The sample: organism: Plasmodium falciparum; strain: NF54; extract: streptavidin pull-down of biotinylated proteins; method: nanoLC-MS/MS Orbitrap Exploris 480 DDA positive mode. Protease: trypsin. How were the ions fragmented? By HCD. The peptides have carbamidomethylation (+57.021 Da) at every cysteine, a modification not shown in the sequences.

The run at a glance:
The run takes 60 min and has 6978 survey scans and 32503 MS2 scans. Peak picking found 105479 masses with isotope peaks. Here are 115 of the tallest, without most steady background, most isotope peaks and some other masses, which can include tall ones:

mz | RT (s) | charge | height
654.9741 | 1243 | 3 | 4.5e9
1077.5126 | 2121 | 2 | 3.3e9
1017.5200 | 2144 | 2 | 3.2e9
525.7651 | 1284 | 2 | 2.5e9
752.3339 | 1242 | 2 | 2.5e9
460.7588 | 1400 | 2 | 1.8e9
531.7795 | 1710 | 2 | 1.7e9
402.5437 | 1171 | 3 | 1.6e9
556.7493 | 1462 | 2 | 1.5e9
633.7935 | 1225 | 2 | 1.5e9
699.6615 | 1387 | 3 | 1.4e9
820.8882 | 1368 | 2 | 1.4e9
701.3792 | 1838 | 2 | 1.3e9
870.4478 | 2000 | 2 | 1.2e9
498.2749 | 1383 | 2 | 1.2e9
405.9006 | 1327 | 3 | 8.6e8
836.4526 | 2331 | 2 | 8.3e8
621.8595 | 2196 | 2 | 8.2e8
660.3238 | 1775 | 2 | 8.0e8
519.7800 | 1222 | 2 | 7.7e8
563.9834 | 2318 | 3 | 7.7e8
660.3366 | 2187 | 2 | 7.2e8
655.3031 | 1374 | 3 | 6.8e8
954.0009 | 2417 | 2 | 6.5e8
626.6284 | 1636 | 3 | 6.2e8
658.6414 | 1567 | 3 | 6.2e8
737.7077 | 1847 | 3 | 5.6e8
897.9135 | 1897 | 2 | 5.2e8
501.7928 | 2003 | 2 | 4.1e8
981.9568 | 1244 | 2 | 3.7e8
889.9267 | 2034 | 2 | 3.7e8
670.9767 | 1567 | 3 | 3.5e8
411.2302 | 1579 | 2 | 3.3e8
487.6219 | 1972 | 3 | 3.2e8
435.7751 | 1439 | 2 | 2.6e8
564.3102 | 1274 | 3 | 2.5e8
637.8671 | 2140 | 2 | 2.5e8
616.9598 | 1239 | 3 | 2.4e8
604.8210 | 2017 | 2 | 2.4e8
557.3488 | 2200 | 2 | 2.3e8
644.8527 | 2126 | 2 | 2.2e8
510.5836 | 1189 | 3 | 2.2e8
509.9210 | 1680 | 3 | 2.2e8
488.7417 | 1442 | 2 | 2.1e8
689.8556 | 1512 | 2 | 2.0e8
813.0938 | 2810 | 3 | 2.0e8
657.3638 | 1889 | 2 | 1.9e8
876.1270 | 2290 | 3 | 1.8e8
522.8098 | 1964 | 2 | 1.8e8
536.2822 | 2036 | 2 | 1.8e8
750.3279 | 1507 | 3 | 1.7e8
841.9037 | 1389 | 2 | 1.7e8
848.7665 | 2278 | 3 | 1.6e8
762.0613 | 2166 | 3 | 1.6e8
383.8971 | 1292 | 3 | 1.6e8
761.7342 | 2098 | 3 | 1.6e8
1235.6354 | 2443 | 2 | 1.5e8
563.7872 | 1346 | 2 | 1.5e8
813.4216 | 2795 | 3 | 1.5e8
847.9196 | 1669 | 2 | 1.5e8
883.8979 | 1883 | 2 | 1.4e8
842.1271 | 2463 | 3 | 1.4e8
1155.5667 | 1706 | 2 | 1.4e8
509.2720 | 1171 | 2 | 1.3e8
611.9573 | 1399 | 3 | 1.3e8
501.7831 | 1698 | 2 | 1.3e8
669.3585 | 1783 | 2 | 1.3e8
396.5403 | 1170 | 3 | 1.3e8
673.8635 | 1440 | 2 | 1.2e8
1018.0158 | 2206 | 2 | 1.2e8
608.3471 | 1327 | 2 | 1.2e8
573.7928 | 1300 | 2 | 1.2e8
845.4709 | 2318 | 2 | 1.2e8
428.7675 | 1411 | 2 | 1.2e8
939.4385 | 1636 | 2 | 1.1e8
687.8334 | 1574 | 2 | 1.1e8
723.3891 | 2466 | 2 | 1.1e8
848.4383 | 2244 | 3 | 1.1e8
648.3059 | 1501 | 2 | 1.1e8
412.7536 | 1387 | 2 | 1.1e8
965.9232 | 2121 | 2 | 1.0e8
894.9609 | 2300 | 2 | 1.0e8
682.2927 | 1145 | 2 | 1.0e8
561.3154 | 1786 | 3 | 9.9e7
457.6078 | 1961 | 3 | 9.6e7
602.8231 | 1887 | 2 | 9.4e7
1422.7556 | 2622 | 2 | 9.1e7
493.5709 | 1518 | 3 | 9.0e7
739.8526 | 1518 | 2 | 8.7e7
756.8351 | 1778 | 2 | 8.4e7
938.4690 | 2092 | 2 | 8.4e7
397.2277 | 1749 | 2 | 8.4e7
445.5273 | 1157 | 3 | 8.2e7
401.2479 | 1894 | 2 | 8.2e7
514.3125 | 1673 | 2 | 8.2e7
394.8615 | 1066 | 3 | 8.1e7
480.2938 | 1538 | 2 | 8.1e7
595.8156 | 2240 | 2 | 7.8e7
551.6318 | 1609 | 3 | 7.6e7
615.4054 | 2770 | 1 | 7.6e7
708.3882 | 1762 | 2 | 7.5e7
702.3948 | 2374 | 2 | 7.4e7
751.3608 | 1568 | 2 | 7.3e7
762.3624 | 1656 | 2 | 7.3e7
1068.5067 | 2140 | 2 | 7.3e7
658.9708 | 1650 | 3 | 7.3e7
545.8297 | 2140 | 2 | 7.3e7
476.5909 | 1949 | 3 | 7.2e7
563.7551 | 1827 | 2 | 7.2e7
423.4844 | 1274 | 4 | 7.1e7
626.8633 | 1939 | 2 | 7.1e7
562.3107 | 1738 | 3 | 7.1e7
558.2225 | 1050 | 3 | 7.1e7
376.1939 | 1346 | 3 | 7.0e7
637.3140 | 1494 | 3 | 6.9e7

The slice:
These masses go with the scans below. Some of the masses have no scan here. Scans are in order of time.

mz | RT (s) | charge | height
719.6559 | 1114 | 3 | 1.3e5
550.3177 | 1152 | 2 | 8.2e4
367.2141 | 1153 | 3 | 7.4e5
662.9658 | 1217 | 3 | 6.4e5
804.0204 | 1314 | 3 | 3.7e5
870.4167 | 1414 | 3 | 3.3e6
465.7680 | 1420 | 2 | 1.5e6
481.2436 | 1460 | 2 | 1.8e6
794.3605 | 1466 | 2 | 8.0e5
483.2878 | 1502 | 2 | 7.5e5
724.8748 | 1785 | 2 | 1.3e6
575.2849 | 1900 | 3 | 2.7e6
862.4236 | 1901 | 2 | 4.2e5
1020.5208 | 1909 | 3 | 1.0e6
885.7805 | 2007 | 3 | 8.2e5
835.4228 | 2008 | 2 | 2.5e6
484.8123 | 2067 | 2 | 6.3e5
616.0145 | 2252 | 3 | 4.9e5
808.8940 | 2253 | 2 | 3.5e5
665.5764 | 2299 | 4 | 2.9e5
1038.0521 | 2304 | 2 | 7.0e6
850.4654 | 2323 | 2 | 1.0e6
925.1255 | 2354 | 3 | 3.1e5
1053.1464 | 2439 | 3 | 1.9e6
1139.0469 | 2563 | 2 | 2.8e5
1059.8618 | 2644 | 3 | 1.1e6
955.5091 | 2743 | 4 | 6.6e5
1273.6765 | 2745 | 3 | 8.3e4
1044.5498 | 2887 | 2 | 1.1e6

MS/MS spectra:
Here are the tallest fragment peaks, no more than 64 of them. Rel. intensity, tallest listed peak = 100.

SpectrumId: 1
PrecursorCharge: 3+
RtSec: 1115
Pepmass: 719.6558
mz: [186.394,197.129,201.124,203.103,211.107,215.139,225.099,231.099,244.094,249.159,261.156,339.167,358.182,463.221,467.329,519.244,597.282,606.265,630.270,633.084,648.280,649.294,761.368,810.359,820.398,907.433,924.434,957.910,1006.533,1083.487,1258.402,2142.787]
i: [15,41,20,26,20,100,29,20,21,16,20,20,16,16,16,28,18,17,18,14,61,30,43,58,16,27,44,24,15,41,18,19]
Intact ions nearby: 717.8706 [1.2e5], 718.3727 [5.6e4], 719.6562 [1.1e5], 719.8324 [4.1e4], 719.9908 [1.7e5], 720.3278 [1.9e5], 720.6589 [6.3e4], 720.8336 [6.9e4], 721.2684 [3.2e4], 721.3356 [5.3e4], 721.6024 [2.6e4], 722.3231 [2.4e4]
Best candidate: EISSNKNDDTEYIENEEK (90%)
Matched peaks:
203.103	y3^2+
215.139	a2
519.244	y4
630.270	y5-H2O
648.280	y5
761.368	y6
924.434	y7
957.910	y16^2+

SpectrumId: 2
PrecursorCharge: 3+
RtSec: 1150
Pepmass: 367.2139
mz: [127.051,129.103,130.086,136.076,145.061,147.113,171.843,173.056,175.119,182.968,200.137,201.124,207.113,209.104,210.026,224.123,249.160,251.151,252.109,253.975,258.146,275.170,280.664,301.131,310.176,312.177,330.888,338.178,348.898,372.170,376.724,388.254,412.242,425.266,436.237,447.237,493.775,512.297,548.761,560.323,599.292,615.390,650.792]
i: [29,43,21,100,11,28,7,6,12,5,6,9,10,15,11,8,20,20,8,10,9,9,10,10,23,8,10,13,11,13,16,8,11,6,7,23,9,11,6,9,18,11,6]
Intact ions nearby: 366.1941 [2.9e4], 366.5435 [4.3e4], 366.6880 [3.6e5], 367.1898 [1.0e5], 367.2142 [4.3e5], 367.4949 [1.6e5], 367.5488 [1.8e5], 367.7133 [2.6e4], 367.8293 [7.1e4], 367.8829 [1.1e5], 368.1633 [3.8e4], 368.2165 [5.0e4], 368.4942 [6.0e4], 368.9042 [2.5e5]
Best candidate: LYAHNIIQK (99%)
Matched peaks:
129.103	y1-H2O
130.086	y1-NH3
136.076	imm Y
147.113	y1
209.104	internal AH
249.160	a2
252.109	internal HN
258.146	y2-NH3
275.170	y2
376.724	y6^2+
388.254	y3
412.242	y7^2+
493.775	y8^2+
599.292	b5
615.390	y5

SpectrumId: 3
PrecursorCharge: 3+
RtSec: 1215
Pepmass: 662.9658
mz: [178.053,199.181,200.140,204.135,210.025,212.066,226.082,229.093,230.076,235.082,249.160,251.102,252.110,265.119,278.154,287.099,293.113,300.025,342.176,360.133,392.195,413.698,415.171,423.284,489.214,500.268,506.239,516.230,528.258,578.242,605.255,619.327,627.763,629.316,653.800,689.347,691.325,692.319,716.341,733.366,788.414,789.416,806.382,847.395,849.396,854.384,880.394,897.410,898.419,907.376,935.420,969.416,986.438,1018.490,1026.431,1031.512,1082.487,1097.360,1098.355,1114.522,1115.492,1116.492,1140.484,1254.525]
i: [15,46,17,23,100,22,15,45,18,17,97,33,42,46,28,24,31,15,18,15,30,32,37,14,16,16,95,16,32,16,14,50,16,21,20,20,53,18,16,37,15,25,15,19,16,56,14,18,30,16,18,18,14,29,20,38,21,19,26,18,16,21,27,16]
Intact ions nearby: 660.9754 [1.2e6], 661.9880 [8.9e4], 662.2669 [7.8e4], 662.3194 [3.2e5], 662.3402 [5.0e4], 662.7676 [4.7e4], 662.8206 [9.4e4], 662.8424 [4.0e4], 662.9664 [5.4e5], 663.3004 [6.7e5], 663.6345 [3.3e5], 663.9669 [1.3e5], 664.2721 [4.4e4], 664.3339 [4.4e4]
Best candidate: YINHYYN[Deamidated]GNNNINNMK (98%)
Matched peaks:
249.160	a2
278.154	y2
287.099	internal N[Deamidated]GN
342.176	internal NNI
360.133	internal NNM
392.195	y3
415.171	internal NHY
489.214	y4-NH3
506.239	y4
528.258	b4
619.327	y5
627.763	b10^2+
691.325	b5
716.341	y6-NH3
733.366	y6
847.395	y7
854.384	b6
969.416	b7
1018.490	y9
1026.431	b8
1116.492	y10-NH3
1140.484	b9
1254.525	b10

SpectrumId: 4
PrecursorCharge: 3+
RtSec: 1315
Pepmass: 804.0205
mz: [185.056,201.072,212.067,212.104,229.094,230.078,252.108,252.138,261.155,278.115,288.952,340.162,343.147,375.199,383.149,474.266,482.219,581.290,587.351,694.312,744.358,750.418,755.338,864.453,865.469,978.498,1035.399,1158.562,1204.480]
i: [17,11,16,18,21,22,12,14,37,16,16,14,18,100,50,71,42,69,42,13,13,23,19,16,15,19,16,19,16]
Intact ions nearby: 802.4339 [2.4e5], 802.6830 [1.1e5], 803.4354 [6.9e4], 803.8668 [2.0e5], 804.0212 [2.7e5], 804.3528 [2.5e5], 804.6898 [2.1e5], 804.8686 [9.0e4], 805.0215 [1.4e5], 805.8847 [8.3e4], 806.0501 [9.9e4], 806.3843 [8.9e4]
Best candidate: MNHVVYNDDDDNNNYLVNNK (99%)
Matched peaks:
229.094	internal NN
230.078	internal ND
252.108	internal NH
261.155	y2
278.115	internal YN
375.199	y3
383.149	b3
474.266	y4
482.219	b4
581.290	b5
587.351	y5
750.418	y6
864.453	y7
978.498	y8

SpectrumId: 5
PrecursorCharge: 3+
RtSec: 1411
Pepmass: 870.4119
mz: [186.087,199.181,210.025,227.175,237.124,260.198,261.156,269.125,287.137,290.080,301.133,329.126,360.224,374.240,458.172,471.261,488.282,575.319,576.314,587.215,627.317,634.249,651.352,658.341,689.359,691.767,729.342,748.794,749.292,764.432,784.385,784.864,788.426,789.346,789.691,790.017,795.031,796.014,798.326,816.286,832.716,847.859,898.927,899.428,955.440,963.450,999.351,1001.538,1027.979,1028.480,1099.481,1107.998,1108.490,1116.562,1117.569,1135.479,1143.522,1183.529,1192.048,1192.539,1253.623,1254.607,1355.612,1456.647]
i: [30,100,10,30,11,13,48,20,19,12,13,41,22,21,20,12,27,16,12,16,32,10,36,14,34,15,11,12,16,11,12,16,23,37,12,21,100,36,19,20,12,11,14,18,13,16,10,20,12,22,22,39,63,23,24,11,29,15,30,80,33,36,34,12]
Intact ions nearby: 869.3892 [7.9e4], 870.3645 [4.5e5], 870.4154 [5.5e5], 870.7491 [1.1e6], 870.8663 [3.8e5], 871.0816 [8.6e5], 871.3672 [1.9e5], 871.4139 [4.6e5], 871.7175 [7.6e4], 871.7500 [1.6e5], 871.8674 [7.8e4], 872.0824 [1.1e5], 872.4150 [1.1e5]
Best candidate: ILPACEENDNSIHDNVVNSNNIK (90%)
Matched peaks:
199.181	a2
227.175	b2
260.198	y2
329.126	internal PAC
374.240	y3
458.172	internal PACE
471.261	y4-NH3
488.282	y4
575.319	y5
587.215	internal PACEE
627.317	y11^2+
689.359	y6
784.385	y14^2+
788.426	y7
832.716	y22^3+
898.927	y16^2+
899.428	y16^2+ iso1
963.450	y17^2+
1001.538	y9
1027.979	y18^2+
1028.480	y18^2+ iso1
1099.481	y19-NH3^2+
1107.998	y19^2+
1108.490	y19^2+ iso1
1116.562	y10
1117.569	y10 iso1
1143.522	y20^2+
1183.529	y21-NH3^2+
1192.048	y21^2+
1253.623	y11

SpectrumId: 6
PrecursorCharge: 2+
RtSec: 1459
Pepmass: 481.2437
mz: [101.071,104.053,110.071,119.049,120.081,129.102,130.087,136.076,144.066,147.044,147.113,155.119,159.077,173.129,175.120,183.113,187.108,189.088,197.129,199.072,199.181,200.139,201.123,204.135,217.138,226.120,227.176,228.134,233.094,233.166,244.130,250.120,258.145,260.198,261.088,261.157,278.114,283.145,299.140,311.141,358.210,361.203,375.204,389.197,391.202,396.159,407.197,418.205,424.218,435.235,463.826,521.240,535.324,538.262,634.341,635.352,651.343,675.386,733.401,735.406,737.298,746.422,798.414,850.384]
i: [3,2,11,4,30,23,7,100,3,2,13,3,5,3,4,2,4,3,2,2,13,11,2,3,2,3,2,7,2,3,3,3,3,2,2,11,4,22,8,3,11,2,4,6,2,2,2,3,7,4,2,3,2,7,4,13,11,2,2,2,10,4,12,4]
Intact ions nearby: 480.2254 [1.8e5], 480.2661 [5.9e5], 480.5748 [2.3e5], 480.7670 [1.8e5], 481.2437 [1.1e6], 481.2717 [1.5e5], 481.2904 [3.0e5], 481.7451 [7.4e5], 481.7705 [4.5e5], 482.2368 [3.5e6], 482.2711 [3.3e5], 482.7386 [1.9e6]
Best candidate: YFLNYNK (98%)
Matched peaks:
120.081	imm F
129.102	y1-H2O
130.087	y1-NH3
136.076	imm Y
147.113	y1
200.139	internal LN-CO
228.134	internal LN
244.130	y2-NH3
250.120	internal NY-CO
261.157	y2
278.114	internal NY
283.145	a2
311.141	b2
375.204	internal FLN
391.202	y6-NH3^2+
407.197	y3-NH3
424.218	b3
521.240	b4-NH3
538.262	b4
651.343	y5
798.414	y6

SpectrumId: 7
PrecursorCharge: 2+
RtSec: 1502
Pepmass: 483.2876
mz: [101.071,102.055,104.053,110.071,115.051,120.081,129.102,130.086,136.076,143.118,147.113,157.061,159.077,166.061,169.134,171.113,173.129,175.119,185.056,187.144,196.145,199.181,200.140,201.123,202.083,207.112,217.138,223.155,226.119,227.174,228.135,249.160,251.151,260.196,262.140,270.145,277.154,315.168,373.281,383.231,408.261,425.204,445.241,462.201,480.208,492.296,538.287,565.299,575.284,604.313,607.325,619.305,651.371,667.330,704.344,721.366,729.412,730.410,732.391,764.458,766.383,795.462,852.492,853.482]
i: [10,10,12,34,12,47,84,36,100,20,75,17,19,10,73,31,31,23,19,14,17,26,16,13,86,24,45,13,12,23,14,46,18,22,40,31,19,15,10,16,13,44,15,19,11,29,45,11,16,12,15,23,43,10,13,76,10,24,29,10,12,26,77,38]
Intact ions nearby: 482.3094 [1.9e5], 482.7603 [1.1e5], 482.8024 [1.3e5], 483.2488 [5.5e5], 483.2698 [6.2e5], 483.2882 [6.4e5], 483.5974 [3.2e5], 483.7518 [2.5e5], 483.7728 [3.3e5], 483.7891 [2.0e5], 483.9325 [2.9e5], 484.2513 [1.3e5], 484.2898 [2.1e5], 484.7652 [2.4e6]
Best candidate: LGGTTYIIK (99%)
Matched peaks:
129.102	y1-H2O
130.086	y1-NH3
136.076	imm Y
143.118	a2
147.113	y1
171.113	b2
200.140	a3
228.135	b3
260.196	y2
373.281	y3
575.284	b6-H2O
795.462	y7
852.492	y8
Apparently also in the isolation window: SNILIYDK [z=2] - b2 202.083, y2 262.140, b3 315.168, y3 425.204, y4 538.287, y5 651.371, y6 764.458

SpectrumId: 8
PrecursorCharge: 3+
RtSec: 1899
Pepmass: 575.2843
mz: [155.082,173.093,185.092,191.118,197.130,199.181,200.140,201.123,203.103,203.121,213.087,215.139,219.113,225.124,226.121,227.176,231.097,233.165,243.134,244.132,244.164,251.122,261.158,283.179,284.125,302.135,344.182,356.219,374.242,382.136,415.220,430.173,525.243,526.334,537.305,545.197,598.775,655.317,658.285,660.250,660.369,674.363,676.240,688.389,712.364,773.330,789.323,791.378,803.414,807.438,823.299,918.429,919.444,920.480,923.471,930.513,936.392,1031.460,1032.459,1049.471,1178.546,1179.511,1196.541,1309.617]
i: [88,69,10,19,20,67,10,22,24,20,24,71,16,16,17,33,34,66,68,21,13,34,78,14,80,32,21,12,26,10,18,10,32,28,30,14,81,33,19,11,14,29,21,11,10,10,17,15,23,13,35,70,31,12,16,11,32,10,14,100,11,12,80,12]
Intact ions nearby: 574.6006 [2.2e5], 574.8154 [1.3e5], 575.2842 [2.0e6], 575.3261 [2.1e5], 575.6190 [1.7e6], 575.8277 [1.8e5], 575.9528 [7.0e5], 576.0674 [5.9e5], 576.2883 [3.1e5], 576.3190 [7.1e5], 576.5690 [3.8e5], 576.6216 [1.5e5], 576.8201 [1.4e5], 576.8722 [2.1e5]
Best candidate: ATELIFMDEHYINK (99%)
Matched peaks:
155.082	b2-H2O
173.093	b2
199.181	internal LI-CO
203.103	internal TE-CO
213.087	internal TE-H2O
215.139	internal EL-CO
225.124	internal EL-H2O
227.176	internal LI
231.097	internal TE
243.134	internal EL
244.132	y2-NH3
261.158	y2
284.125	b3-H2O
302.135	b3
344.182	internal TEL
356.219	internal ELI
374.242	y3
382.136	internal DEH
415.220	b4
430.173	internal EHY
525.243	y8^2+
537.305	y4
545.197	internal DEHY
598.775	y9^2+
655.317	y10^2+
674.363	y5
803.414	y6
918.429	y7
1031.460	y8-H2O
1049.471	y8
1178.546	y9-H2O
1179.511	y9-NH3
1196.541	y9
1309.617	y10

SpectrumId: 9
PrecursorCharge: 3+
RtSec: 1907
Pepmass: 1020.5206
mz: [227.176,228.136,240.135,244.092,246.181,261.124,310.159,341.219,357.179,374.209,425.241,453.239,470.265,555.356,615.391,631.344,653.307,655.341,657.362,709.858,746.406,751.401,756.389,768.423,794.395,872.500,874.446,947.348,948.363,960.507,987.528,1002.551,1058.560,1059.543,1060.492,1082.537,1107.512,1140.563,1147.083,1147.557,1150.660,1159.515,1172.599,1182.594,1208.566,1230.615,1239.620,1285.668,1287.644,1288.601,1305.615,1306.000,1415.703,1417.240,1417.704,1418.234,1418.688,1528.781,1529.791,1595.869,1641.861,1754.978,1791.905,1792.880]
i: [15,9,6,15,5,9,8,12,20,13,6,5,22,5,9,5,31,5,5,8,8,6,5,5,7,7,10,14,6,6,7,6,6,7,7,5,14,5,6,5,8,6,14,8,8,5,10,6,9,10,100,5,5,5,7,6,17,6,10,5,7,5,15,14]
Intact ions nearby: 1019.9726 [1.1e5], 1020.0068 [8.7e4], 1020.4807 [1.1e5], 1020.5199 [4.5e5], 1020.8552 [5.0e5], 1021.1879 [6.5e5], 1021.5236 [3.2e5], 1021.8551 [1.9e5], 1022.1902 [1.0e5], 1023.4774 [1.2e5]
Best candidate: ILNELNADGAEKPYIIPTSNCSANDIVK (90%)
Matched peaks:
227.176	b2
228.136	internal LN
244.092	internal NE
246.181	y2
261.124	internal PY
341.219	b3
357.179	internal LNE
374.209	internal PYI
453.239	b4-NH3
470.265	b4
653.307	y12^2+
709.858	y13^2+
746.406	y7
751.401	b7-NH3
768.423	b7
960.507	y17^2+
1107.512	y10
1140.563	b11
1208.566	y11
1288.601	y12-NH3
1305.615	y12
1418.688	y13
1528.781	b14
1529.791	b14 iso1
1641.861	b15
1791.905	y16

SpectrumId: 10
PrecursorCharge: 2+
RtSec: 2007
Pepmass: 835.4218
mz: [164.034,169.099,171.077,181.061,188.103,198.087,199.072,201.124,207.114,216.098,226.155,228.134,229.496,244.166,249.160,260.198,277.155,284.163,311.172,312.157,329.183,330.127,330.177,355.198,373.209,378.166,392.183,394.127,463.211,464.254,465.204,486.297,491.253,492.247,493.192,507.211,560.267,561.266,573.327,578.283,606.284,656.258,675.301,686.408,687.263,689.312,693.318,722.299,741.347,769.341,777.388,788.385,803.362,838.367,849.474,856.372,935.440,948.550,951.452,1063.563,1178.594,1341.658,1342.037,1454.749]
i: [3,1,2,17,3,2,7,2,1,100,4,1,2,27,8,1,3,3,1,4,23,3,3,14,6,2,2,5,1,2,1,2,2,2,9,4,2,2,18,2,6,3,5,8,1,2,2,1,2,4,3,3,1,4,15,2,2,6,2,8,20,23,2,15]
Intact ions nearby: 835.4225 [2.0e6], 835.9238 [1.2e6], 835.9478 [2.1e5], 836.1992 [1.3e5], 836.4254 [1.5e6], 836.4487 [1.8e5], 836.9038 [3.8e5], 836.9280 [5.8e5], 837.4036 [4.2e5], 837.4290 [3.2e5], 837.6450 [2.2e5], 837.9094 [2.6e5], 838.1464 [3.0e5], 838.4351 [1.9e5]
Best candidate: SQLYDDVYISIEPK (99%)
Matched peaks:
188.103	a2
198.087	b2-H2O
199.072	b2-NH3
201.124	internal IS
216.098	b2
226.155	y2-H2O
244.166	y2
249.160	internal LY-CO
277.155	internal LY
311.172	b3-H2O
312.157	b3-NH3
329.183	b3
355.198	y3-H2O
373.209	y3
378.166	internal DVY
392.183	internal LYD
394.127	internal YDD
464.254	a4
486.297	y4
491.253	internal DVYI
492.247	b4
493.192	internal YDDV
507.211	internal LYDD
573.327	y5
686.408	y6
722.299	b6
803.362	b7-H2O
849.474	y7
948.550	y8
1063.563	y9
1178.594	y10
1341.658	y11
1454.749	y12

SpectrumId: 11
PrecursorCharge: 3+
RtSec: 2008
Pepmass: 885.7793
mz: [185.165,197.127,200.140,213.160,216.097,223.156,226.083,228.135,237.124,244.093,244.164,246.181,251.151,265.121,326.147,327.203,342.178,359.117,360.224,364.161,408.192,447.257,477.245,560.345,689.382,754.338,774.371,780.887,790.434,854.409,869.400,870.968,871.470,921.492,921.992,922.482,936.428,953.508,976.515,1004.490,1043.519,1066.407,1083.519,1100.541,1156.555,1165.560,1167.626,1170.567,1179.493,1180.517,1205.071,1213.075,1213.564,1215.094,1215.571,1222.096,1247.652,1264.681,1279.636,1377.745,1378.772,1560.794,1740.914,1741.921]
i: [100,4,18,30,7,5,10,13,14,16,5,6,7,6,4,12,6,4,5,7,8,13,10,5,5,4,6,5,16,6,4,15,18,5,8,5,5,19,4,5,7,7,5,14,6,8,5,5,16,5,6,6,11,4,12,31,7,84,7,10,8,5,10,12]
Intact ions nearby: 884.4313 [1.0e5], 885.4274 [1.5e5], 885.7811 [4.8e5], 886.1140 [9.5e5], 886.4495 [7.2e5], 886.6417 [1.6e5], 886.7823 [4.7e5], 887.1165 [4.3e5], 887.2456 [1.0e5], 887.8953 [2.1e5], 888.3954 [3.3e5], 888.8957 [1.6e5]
Best candidate: VINENDETPEHLPTIYTELSNVK (99%)
Matched peaks:
185.165	a2
200.140	internal IN-CO
213.160	b2
216.097	internal NE-CO
223.156	internal HL-CO
226.083	internal NE-H2O
228.135	internal IN
244.093	internal NE
246.181	y2
251.151	internal HL
327.203	b3
359.117	internal END
360.224	y3
364.161	internal PEH
447.257	y4
477.245	y8^2+
560.345	y5
689.382	y6
790.434	y7
870.968	y15^2+
871.470	y15^2+ iso1
921.492	y16^2+
921.992	y16^2+ iso1
953.508	y8
1043.519	y18^2+
1100.541	y19^2+
1156.555	y20-NH3^2+
1167.626	y10
1213.075	y21-H2O^2+
1213.564	y21-NH3^2+
1222.096	y21^2+
1247.652	y11-NH3
1264.681	y11
1377.745	y12
1740.914	y15
1741.921	y15 iso1

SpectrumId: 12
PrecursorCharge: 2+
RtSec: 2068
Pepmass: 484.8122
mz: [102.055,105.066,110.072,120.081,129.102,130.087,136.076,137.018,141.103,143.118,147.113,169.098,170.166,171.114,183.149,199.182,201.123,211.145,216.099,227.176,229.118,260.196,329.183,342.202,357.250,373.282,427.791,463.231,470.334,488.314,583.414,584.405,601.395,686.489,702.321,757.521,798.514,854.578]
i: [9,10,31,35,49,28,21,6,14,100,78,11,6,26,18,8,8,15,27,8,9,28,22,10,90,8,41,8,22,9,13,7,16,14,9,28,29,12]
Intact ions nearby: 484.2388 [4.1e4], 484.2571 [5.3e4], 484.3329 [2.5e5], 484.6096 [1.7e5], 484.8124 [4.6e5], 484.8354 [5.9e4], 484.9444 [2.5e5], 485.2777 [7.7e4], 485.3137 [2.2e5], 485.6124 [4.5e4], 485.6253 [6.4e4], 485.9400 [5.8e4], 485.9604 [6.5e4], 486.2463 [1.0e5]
Best candidate: GLSQLIPIK (99%)
Matched peaks:
129.102	y1-H2O
130.087	y1-NH3
143.118	a2
147.113	y1
171.114	b2
183.149	internal IP-CO
199.182	internal LI-CO
201.123	internal LS
211.145	internal IP
216.099	internal SQ
227.176	internal LI
260.196	y2
329.183	internal LSQ
357.250	y3
470.334	y4
583.414	y5
798.514	y7

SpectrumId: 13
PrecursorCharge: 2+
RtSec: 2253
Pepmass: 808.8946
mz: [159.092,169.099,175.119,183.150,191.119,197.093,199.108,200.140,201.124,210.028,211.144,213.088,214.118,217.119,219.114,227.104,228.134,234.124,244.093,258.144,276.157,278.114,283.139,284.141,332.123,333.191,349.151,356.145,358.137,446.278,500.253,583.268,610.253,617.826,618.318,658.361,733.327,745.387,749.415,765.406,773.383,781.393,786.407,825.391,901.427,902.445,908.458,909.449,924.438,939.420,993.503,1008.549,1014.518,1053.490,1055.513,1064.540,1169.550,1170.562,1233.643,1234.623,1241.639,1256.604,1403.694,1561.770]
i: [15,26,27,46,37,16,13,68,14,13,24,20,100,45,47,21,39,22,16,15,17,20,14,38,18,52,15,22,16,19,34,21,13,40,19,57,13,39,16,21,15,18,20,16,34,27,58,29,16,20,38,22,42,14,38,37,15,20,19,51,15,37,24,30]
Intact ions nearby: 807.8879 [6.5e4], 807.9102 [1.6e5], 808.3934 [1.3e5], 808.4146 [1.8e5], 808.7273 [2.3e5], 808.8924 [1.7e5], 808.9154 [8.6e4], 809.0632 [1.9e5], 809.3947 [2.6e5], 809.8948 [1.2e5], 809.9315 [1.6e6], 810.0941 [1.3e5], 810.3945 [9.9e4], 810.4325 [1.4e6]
Best candidate: VNFSNFYSPDIWK (99%)
Matched peaks:
159.092	imm W
197.093	b2-NH3
214.118	b2
333.191	y2
349.151	internal NFS
446.278	y3
658.361	y5
745.387	y6
908.458	y7
1055.513	y8
1169.550	y9
1170.562	y9 iso1
1256.604	y10

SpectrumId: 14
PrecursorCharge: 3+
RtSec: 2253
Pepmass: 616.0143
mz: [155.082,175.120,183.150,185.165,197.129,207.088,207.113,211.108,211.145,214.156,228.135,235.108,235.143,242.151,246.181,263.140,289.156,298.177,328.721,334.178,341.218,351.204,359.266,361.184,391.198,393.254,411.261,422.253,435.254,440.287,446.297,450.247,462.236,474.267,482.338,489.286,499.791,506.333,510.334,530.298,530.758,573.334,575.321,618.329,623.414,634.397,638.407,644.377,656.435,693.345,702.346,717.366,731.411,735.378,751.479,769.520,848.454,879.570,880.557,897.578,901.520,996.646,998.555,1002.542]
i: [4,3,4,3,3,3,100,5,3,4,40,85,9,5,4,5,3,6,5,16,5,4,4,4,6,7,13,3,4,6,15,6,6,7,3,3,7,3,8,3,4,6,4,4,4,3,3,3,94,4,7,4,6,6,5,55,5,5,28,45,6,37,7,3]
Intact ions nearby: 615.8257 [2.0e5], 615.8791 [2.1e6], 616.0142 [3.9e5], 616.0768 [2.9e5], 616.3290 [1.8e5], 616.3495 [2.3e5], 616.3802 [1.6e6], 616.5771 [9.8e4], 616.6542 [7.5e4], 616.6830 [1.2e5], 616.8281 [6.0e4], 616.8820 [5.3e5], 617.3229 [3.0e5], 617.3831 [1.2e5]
Best candidate: GAALHPSTIPGLLEVGWK (90%)
Matched peaks:
422.253	a5
450.247	b5
489.286	y4
499.791	y9^2+
618.329	y5
717.366	b8-H2O
731.411	y6
735.378	b8
848.454	b9
901.520	y8
998.555	y9
1002.542	b11
Apparently also in the isolation window: AYVQLPISLVK [z=2] - b2 235.108, y2 246.181, b3 334.178, y3 359.266, y4 446.297, b4 462.236, b5 575.321, y6 656.435, y7 769.520, y8 897.578, y9 996.646

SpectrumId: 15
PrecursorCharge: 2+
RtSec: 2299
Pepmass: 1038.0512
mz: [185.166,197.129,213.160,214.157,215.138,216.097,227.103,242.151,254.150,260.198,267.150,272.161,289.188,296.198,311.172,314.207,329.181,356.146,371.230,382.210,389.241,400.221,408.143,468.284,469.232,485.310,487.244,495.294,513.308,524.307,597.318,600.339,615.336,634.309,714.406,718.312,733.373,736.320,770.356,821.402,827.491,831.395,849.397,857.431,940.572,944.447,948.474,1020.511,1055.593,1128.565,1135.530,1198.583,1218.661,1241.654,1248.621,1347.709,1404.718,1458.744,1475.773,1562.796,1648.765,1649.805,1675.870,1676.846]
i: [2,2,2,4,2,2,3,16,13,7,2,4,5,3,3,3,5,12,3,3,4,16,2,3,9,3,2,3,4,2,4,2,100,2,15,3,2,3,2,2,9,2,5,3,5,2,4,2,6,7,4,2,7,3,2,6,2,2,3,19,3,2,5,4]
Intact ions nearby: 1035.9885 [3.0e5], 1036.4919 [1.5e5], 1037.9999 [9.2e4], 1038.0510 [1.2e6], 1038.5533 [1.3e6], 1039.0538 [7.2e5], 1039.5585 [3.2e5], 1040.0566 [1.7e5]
Best candidate: ASIQISQEYDILVPEELK (99%)
Matched peaks:
185.166	internal LV-CO
197.129	internal VP
213.160	internal LV
214.157	internal IQ-CO
216.097	internal SQ
227.103	internal PE
242.151	internal IQ
254.150	b3-H2O
260.198	y2
272.161	b3
311.172	internal SIQ-H2O
329.181	internal SIQ
356.146	internal PEE
371.230	y3-H2O
382.210	b4-H2O
389.241	y3
400.221	b4
408.143	internal EYD
469.232	internal PEEL
485.310	a5
495.294	b5-H2O
513.308	b5
597.318	y5-H2O
600.339	b6
615.336	y5
714.406	y6
827.491	y7
857.431	b8
940.572	y8
1020.511	b9
1055.593	y9
1135.530	b10
1218.661	y10
1248.621	b11
1347.709	y11
1458.744	y12-NH3
1475.773	y12
1562.796	y13
1675.870	y14

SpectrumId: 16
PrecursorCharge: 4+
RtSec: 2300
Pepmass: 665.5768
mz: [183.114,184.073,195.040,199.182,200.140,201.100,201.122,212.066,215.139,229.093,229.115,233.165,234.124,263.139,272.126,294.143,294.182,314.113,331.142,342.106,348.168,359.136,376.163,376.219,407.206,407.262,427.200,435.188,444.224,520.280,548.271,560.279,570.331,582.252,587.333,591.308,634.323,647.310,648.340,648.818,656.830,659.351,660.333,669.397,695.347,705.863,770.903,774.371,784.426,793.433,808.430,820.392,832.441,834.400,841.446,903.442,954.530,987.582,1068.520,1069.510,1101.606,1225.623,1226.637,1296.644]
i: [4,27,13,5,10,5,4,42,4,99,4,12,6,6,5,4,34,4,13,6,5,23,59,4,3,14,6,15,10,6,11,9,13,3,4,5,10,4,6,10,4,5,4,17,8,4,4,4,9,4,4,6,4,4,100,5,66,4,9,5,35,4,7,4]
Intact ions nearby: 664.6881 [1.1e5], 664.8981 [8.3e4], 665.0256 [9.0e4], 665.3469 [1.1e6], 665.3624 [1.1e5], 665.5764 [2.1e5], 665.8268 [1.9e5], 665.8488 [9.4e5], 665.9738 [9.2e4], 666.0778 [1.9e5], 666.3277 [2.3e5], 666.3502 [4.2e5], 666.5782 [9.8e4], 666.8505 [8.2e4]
Best candidate: KAEASFWTAEEIDLSSDLKDFEK (90%)
Matched peaks:
183.114	b2-NH3
200.140	b2
591.308	y10^2+
634.323	b6
648.340	y5-H2O
648.818	y11^2+
820.392	b7
834.400	y14^2+
903.442	b8-H2O
1068.520	y9
1296.644	y11
Apparently also in the isolation window: NNFLGDVYIFK [z=2] - b2 229.093, y2 294.182, b3 376.163, y3 407.262, y4 570.331, y5 669.397, y6 784.426, y7 841.446, y8 954.530

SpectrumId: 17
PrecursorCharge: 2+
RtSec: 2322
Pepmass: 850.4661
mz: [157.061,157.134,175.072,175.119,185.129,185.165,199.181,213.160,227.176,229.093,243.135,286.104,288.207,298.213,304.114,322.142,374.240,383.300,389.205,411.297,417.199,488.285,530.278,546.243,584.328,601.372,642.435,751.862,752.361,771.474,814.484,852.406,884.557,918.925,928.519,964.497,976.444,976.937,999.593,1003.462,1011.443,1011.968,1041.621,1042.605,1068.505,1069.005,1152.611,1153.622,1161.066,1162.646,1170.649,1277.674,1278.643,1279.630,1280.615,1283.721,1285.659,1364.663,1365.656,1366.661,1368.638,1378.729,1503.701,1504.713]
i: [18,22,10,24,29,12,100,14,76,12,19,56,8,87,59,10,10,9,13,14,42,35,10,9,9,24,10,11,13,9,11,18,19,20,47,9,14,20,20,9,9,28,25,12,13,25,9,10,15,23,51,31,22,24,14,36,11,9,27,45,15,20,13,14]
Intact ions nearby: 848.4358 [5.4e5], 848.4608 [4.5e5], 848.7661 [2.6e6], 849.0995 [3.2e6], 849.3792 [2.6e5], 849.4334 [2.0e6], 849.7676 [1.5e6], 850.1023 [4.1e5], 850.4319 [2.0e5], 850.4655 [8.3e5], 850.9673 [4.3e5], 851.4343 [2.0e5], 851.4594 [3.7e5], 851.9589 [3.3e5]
Best candidate: SSEIIELNNVINNLK (99%)
Matched peaks:
157.061	b2-H2O
175.072	b2
286.104	b3-H2O
304.114	b3
374.240	y3
389.205	a4
417.199	b4
488.285	y4
530.278	b5
601.372	y5
814.484	y7
928.519	y8
1041.621	y9
1153.622	y10-NH3
1170.649	y10
1283.721	y11

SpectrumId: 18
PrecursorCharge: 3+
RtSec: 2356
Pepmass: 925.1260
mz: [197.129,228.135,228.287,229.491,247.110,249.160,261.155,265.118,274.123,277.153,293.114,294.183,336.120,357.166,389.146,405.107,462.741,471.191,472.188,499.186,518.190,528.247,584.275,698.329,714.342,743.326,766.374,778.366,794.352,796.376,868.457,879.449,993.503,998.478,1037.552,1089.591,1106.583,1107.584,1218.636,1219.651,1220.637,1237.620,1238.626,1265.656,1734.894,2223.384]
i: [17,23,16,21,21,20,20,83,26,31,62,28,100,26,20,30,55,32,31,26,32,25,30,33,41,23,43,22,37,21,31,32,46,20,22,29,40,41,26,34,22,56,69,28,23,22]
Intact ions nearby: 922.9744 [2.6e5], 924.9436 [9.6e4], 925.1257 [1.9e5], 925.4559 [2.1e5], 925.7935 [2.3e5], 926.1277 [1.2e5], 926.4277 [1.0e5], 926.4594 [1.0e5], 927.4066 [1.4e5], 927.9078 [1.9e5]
Best candidate: EYIENYLNPCVLNNIPISVDEHK (90%)
Matched peaks:
265.118	a2
293.114	b2
462.741	y8^2+
528.247	y4
698.329	internal PCVLNN
714.342	y6
1037.552	y9
1265.656	y11
1734.894	y15

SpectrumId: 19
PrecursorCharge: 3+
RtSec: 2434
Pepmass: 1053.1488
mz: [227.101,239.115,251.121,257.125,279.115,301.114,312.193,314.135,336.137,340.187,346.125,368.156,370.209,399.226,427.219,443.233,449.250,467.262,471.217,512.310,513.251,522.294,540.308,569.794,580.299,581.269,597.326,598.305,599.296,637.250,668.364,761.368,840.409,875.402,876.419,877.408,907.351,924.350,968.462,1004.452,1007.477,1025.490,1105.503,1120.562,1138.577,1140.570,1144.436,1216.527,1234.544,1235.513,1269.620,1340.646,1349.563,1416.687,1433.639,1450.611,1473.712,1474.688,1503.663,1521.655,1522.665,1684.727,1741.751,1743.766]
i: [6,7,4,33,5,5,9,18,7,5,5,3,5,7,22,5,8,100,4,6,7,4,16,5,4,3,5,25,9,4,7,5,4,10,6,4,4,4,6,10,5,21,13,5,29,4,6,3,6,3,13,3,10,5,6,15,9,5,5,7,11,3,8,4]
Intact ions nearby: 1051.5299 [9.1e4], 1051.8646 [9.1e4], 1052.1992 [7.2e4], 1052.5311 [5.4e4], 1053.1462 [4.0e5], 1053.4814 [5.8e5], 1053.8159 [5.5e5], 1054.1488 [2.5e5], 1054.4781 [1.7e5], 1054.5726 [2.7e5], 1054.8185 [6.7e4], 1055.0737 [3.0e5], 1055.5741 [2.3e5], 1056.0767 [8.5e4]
Best candidate: SPELIGAGDQGIMFGYATDETENYMPLTH (99%)
Matched peaks:
227.101	internal PE
239.115	y2-H2O
251.121	internal MF-CO
257.125	y2
279.115	internal MF
301.114	internal GDQ
312.193	internal PLT
314.135	b3
336.137	internal MFG
340.187	internal PEL
346.125	internal TDE
370.209	y3
399.226	a4
427.219	b4
443.233	internal MPLT
449.250	y4-H2O
467.262	y4
512.310	a5
522.294	b5-H2O
540.308	b5
580.299	y5-H2O
597.326	b6
598.305	y5
668.364	b7
761.368	y6
840.409	b9
875.402	y7
968.462	b10
1004.452	y8
1007.477	b11-H2O
1025.490	b11
1105.503	y9
1120.562	b12-H2O
1138.577	b12
1216.527	y10-H2O
1234.544	y10
1269.620	b13
1349.563	y11
1416.687	b14
1450.611	y12
1473.712	b15
1503.663	y13-H2O
1521.655	y13
1522.665	y13 iso1
1684.727	y14
1741.751	y15

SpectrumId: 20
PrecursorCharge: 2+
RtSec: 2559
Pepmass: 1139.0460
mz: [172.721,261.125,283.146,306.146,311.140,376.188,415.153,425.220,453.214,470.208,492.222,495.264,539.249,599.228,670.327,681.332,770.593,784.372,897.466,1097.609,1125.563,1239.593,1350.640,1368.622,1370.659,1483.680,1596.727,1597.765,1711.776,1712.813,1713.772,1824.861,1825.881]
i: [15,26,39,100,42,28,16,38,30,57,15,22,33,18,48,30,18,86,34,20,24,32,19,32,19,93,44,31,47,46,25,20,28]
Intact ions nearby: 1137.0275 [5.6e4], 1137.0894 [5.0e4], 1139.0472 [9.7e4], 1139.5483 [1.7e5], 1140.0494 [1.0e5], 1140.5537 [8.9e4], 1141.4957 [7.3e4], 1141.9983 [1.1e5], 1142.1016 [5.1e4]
Best candidate: AAYFLDIDENDLINSLCYK (99%)
Matched peaks:
283.146	internal YF-CO
306.146	b3
311.140	internal YF
376.188	internal FLD
425.220	a4
453.214	b4
470.208	y3
495.264	internal AYFL
539.249	internal YFLD
670.327	y5
681.332	b6
784.372	y6
897.466	y7
1125.563	y9
1239.593	y10
1350.640	y11-H2O
1368.622	y11
1483.680	y12
1596.727	y13
1711.776	y14
1824.861	y15

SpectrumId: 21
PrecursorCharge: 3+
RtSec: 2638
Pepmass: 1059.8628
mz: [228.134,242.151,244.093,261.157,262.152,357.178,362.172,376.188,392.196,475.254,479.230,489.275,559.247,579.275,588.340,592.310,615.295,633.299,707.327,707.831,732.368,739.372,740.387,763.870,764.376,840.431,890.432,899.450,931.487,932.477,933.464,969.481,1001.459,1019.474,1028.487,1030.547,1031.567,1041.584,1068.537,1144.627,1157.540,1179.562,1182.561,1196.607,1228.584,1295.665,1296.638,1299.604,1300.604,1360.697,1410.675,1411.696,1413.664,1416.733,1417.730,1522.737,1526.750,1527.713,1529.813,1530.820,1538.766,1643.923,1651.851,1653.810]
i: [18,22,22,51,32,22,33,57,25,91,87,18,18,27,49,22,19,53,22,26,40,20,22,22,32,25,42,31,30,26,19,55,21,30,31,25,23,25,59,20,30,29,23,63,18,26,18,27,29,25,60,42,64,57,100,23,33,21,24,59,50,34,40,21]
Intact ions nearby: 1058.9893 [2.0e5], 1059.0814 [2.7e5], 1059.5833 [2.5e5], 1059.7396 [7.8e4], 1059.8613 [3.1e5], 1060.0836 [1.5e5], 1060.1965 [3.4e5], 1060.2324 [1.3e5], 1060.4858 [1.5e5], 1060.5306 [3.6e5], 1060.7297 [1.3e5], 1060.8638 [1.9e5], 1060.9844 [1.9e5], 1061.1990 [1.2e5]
Best candidate: IKEEDGNIEEAANILQDVQVETFISMNK (99%)
Matched peaks:
228.134	internal NI
242.151	internal LQ
244.093	internal QD
261.157	y2
357.178	internal NIE
392.196	y3
479.230	y4
579.275	b10^2+
592.310	y5
615.295	b5
707.327	b13^2+
707.831	b13^2+ iso1
739.372	y6
763.870	b14^2+
764.376	b14^2+ iso1
840.431	y7
899.450	b8
931.487	y16-NH3^2+
969.481	y8
1028.487	b9
1068.537	y9
1157.540	b10
1179.562	y10-NH3
1196.607	y10
1228.584	b11
1295.665	y11
1299.604	b12
1300.604	b12 iso1
1410.675	y12
1413.664	b13
1526.750	b14
1538.766	y13
1651.851	y14
Apparently also in the isolation window: IDFVLIGSEIVTDNGGIINK [z=2] - b3 376.188, b4 475.254, b5 588.340, y14 1416.733, y15 1529.813

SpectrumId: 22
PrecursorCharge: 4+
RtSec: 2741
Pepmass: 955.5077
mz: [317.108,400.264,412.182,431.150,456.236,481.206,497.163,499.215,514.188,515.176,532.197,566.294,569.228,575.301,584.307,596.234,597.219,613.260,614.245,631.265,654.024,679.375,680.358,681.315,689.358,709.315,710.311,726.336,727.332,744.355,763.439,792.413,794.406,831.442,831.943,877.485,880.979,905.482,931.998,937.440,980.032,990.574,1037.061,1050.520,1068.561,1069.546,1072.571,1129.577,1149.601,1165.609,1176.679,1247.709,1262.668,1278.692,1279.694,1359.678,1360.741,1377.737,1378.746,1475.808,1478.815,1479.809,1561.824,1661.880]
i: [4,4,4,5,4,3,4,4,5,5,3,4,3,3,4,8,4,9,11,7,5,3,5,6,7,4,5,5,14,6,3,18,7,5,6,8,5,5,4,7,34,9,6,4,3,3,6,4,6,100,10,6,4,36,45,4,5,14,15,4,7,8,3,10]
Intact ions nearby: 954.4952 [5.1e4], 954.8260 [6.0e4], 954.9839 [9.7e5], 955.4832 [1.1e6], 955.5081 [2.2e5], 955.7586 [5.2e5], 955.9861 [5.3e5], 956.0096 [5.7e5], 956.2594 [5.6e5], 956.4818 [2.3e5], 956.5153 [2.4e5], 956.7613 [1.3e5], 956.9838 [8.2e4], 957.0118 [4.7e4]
Best candidate: EVVQQISLHDIDLANANPTVGEDLASVLNSYLRPK (99%)
Matched peaks:
400.264	y3
481.206	internal HDID
566.294	b5-H2O
575.301	b10^2+
584.307	b5
679.375	b6-H2O
680.358	b6-NH3
689.358	b12^2+
763.439	y6
831.442	y15^2+
831.943	y15^2+ iso1
877.485	y7
880.979	y16^2+
980.032	y18^2+
990.574	y8
1037.061	y19^2+
1072.571	y20^2+
1129.577	y21^2+
1149.601	b10
1176.679	y10
1247.709	y11
1262.668	b11
1359.678	b12-H2O
1475.808	y13
1561.824	b14
1661.880	y15

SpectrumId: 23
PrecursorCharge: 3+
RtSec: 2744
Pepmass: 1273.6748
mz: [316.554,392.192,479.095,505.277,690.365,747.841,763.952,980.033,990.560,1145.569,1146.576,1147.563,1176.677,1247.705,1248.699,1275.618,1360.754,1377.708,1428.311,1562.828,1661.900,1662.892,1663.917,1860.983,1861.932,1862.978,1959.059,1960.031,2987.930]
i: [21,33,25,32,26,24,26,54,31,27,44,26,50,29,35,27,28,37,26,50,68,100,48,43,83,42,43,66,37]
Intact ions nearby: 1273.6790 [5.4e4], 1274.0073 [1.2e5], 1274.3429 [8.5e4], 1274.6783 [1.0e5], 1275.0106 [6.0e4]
The same neutral mass as scan 22, at another charge and at about the same time. The peaks in common include that scan's y8, y10, y11, y15 and y18^2+.
Best candidate: EVVQQISLHDIDLANANPTVGEDLASVLNSYLRPK (60%)
Matched peaks:
980.033	y18^2+
990.560	y8
1176.677	y10
1247.705	y11
1248.699	y11 iso1
1377.708	b12
1661.900	y15
1662.892	y15 iso1
1959.059	y18

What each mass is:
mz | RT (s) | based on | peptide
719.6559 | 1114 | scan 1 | EISSNKNDDTEYIENEEK
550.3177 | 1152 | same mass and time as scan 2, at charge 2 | LYAHNIIQK
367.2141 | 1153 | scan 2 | LYAHNIIQK
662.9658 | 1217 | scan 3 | YINHYYN[Deamidated]GNNNINNMK
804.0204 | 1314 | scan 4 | MNHVVYNDDDDNNNYLVNNK
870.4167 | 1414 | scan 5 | ILPACEENDNSIHDNVVNSNNIK
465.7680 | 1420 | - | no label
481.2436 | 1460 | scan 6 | YFLNYNK
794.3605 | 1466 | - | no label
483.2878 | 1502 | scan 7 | LGGTTYIIK
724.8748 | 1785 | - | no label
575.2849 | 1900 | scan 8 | ATELIFMDEHYINK
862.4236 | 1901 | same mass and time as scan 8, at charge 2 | ATELIFMDEHYINK
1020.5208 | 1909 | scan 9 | ILNELNADGAEKPYIIPTSNCSANDIVK
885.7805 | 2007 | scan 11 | VINENDETPEHLPTIYTELSNVK
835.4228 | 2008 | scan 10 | SQLYDDVYISIEPK
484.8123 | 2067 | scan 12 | GLSQLIPIK
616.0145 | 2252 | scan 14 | GAALHPSTIPGLLEVGWK
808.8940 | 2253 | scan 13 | VNFSNFYSPDIWK
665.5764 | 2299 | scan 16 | KAEASFWTAEEIDLSSDLKDFEK
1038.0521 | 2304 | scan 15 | ASIQISQEYDILVPEELK
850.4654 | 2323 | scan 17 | SSEIIELNNVINNLK
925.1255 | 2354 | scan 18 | EYIENYLNPCVLNNIPISVDEHK
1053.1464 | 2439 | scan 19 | SPELIGAGDQGIMFGYATDETENYMPLTH
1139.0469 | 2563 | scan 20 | AAYFLDIDENDLINSLCYK
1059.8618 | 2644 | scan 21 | IKEEDGNIEEAANILQDVQVETFISMNK
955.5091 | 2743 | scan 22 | EVVQQISLHDIDLANANPTVGEDLASVLNSYLRPK
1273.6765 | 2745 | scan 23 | EVVQQISLHDIDLANANPTVGEDLASVLNSYLRPK (uncertain)
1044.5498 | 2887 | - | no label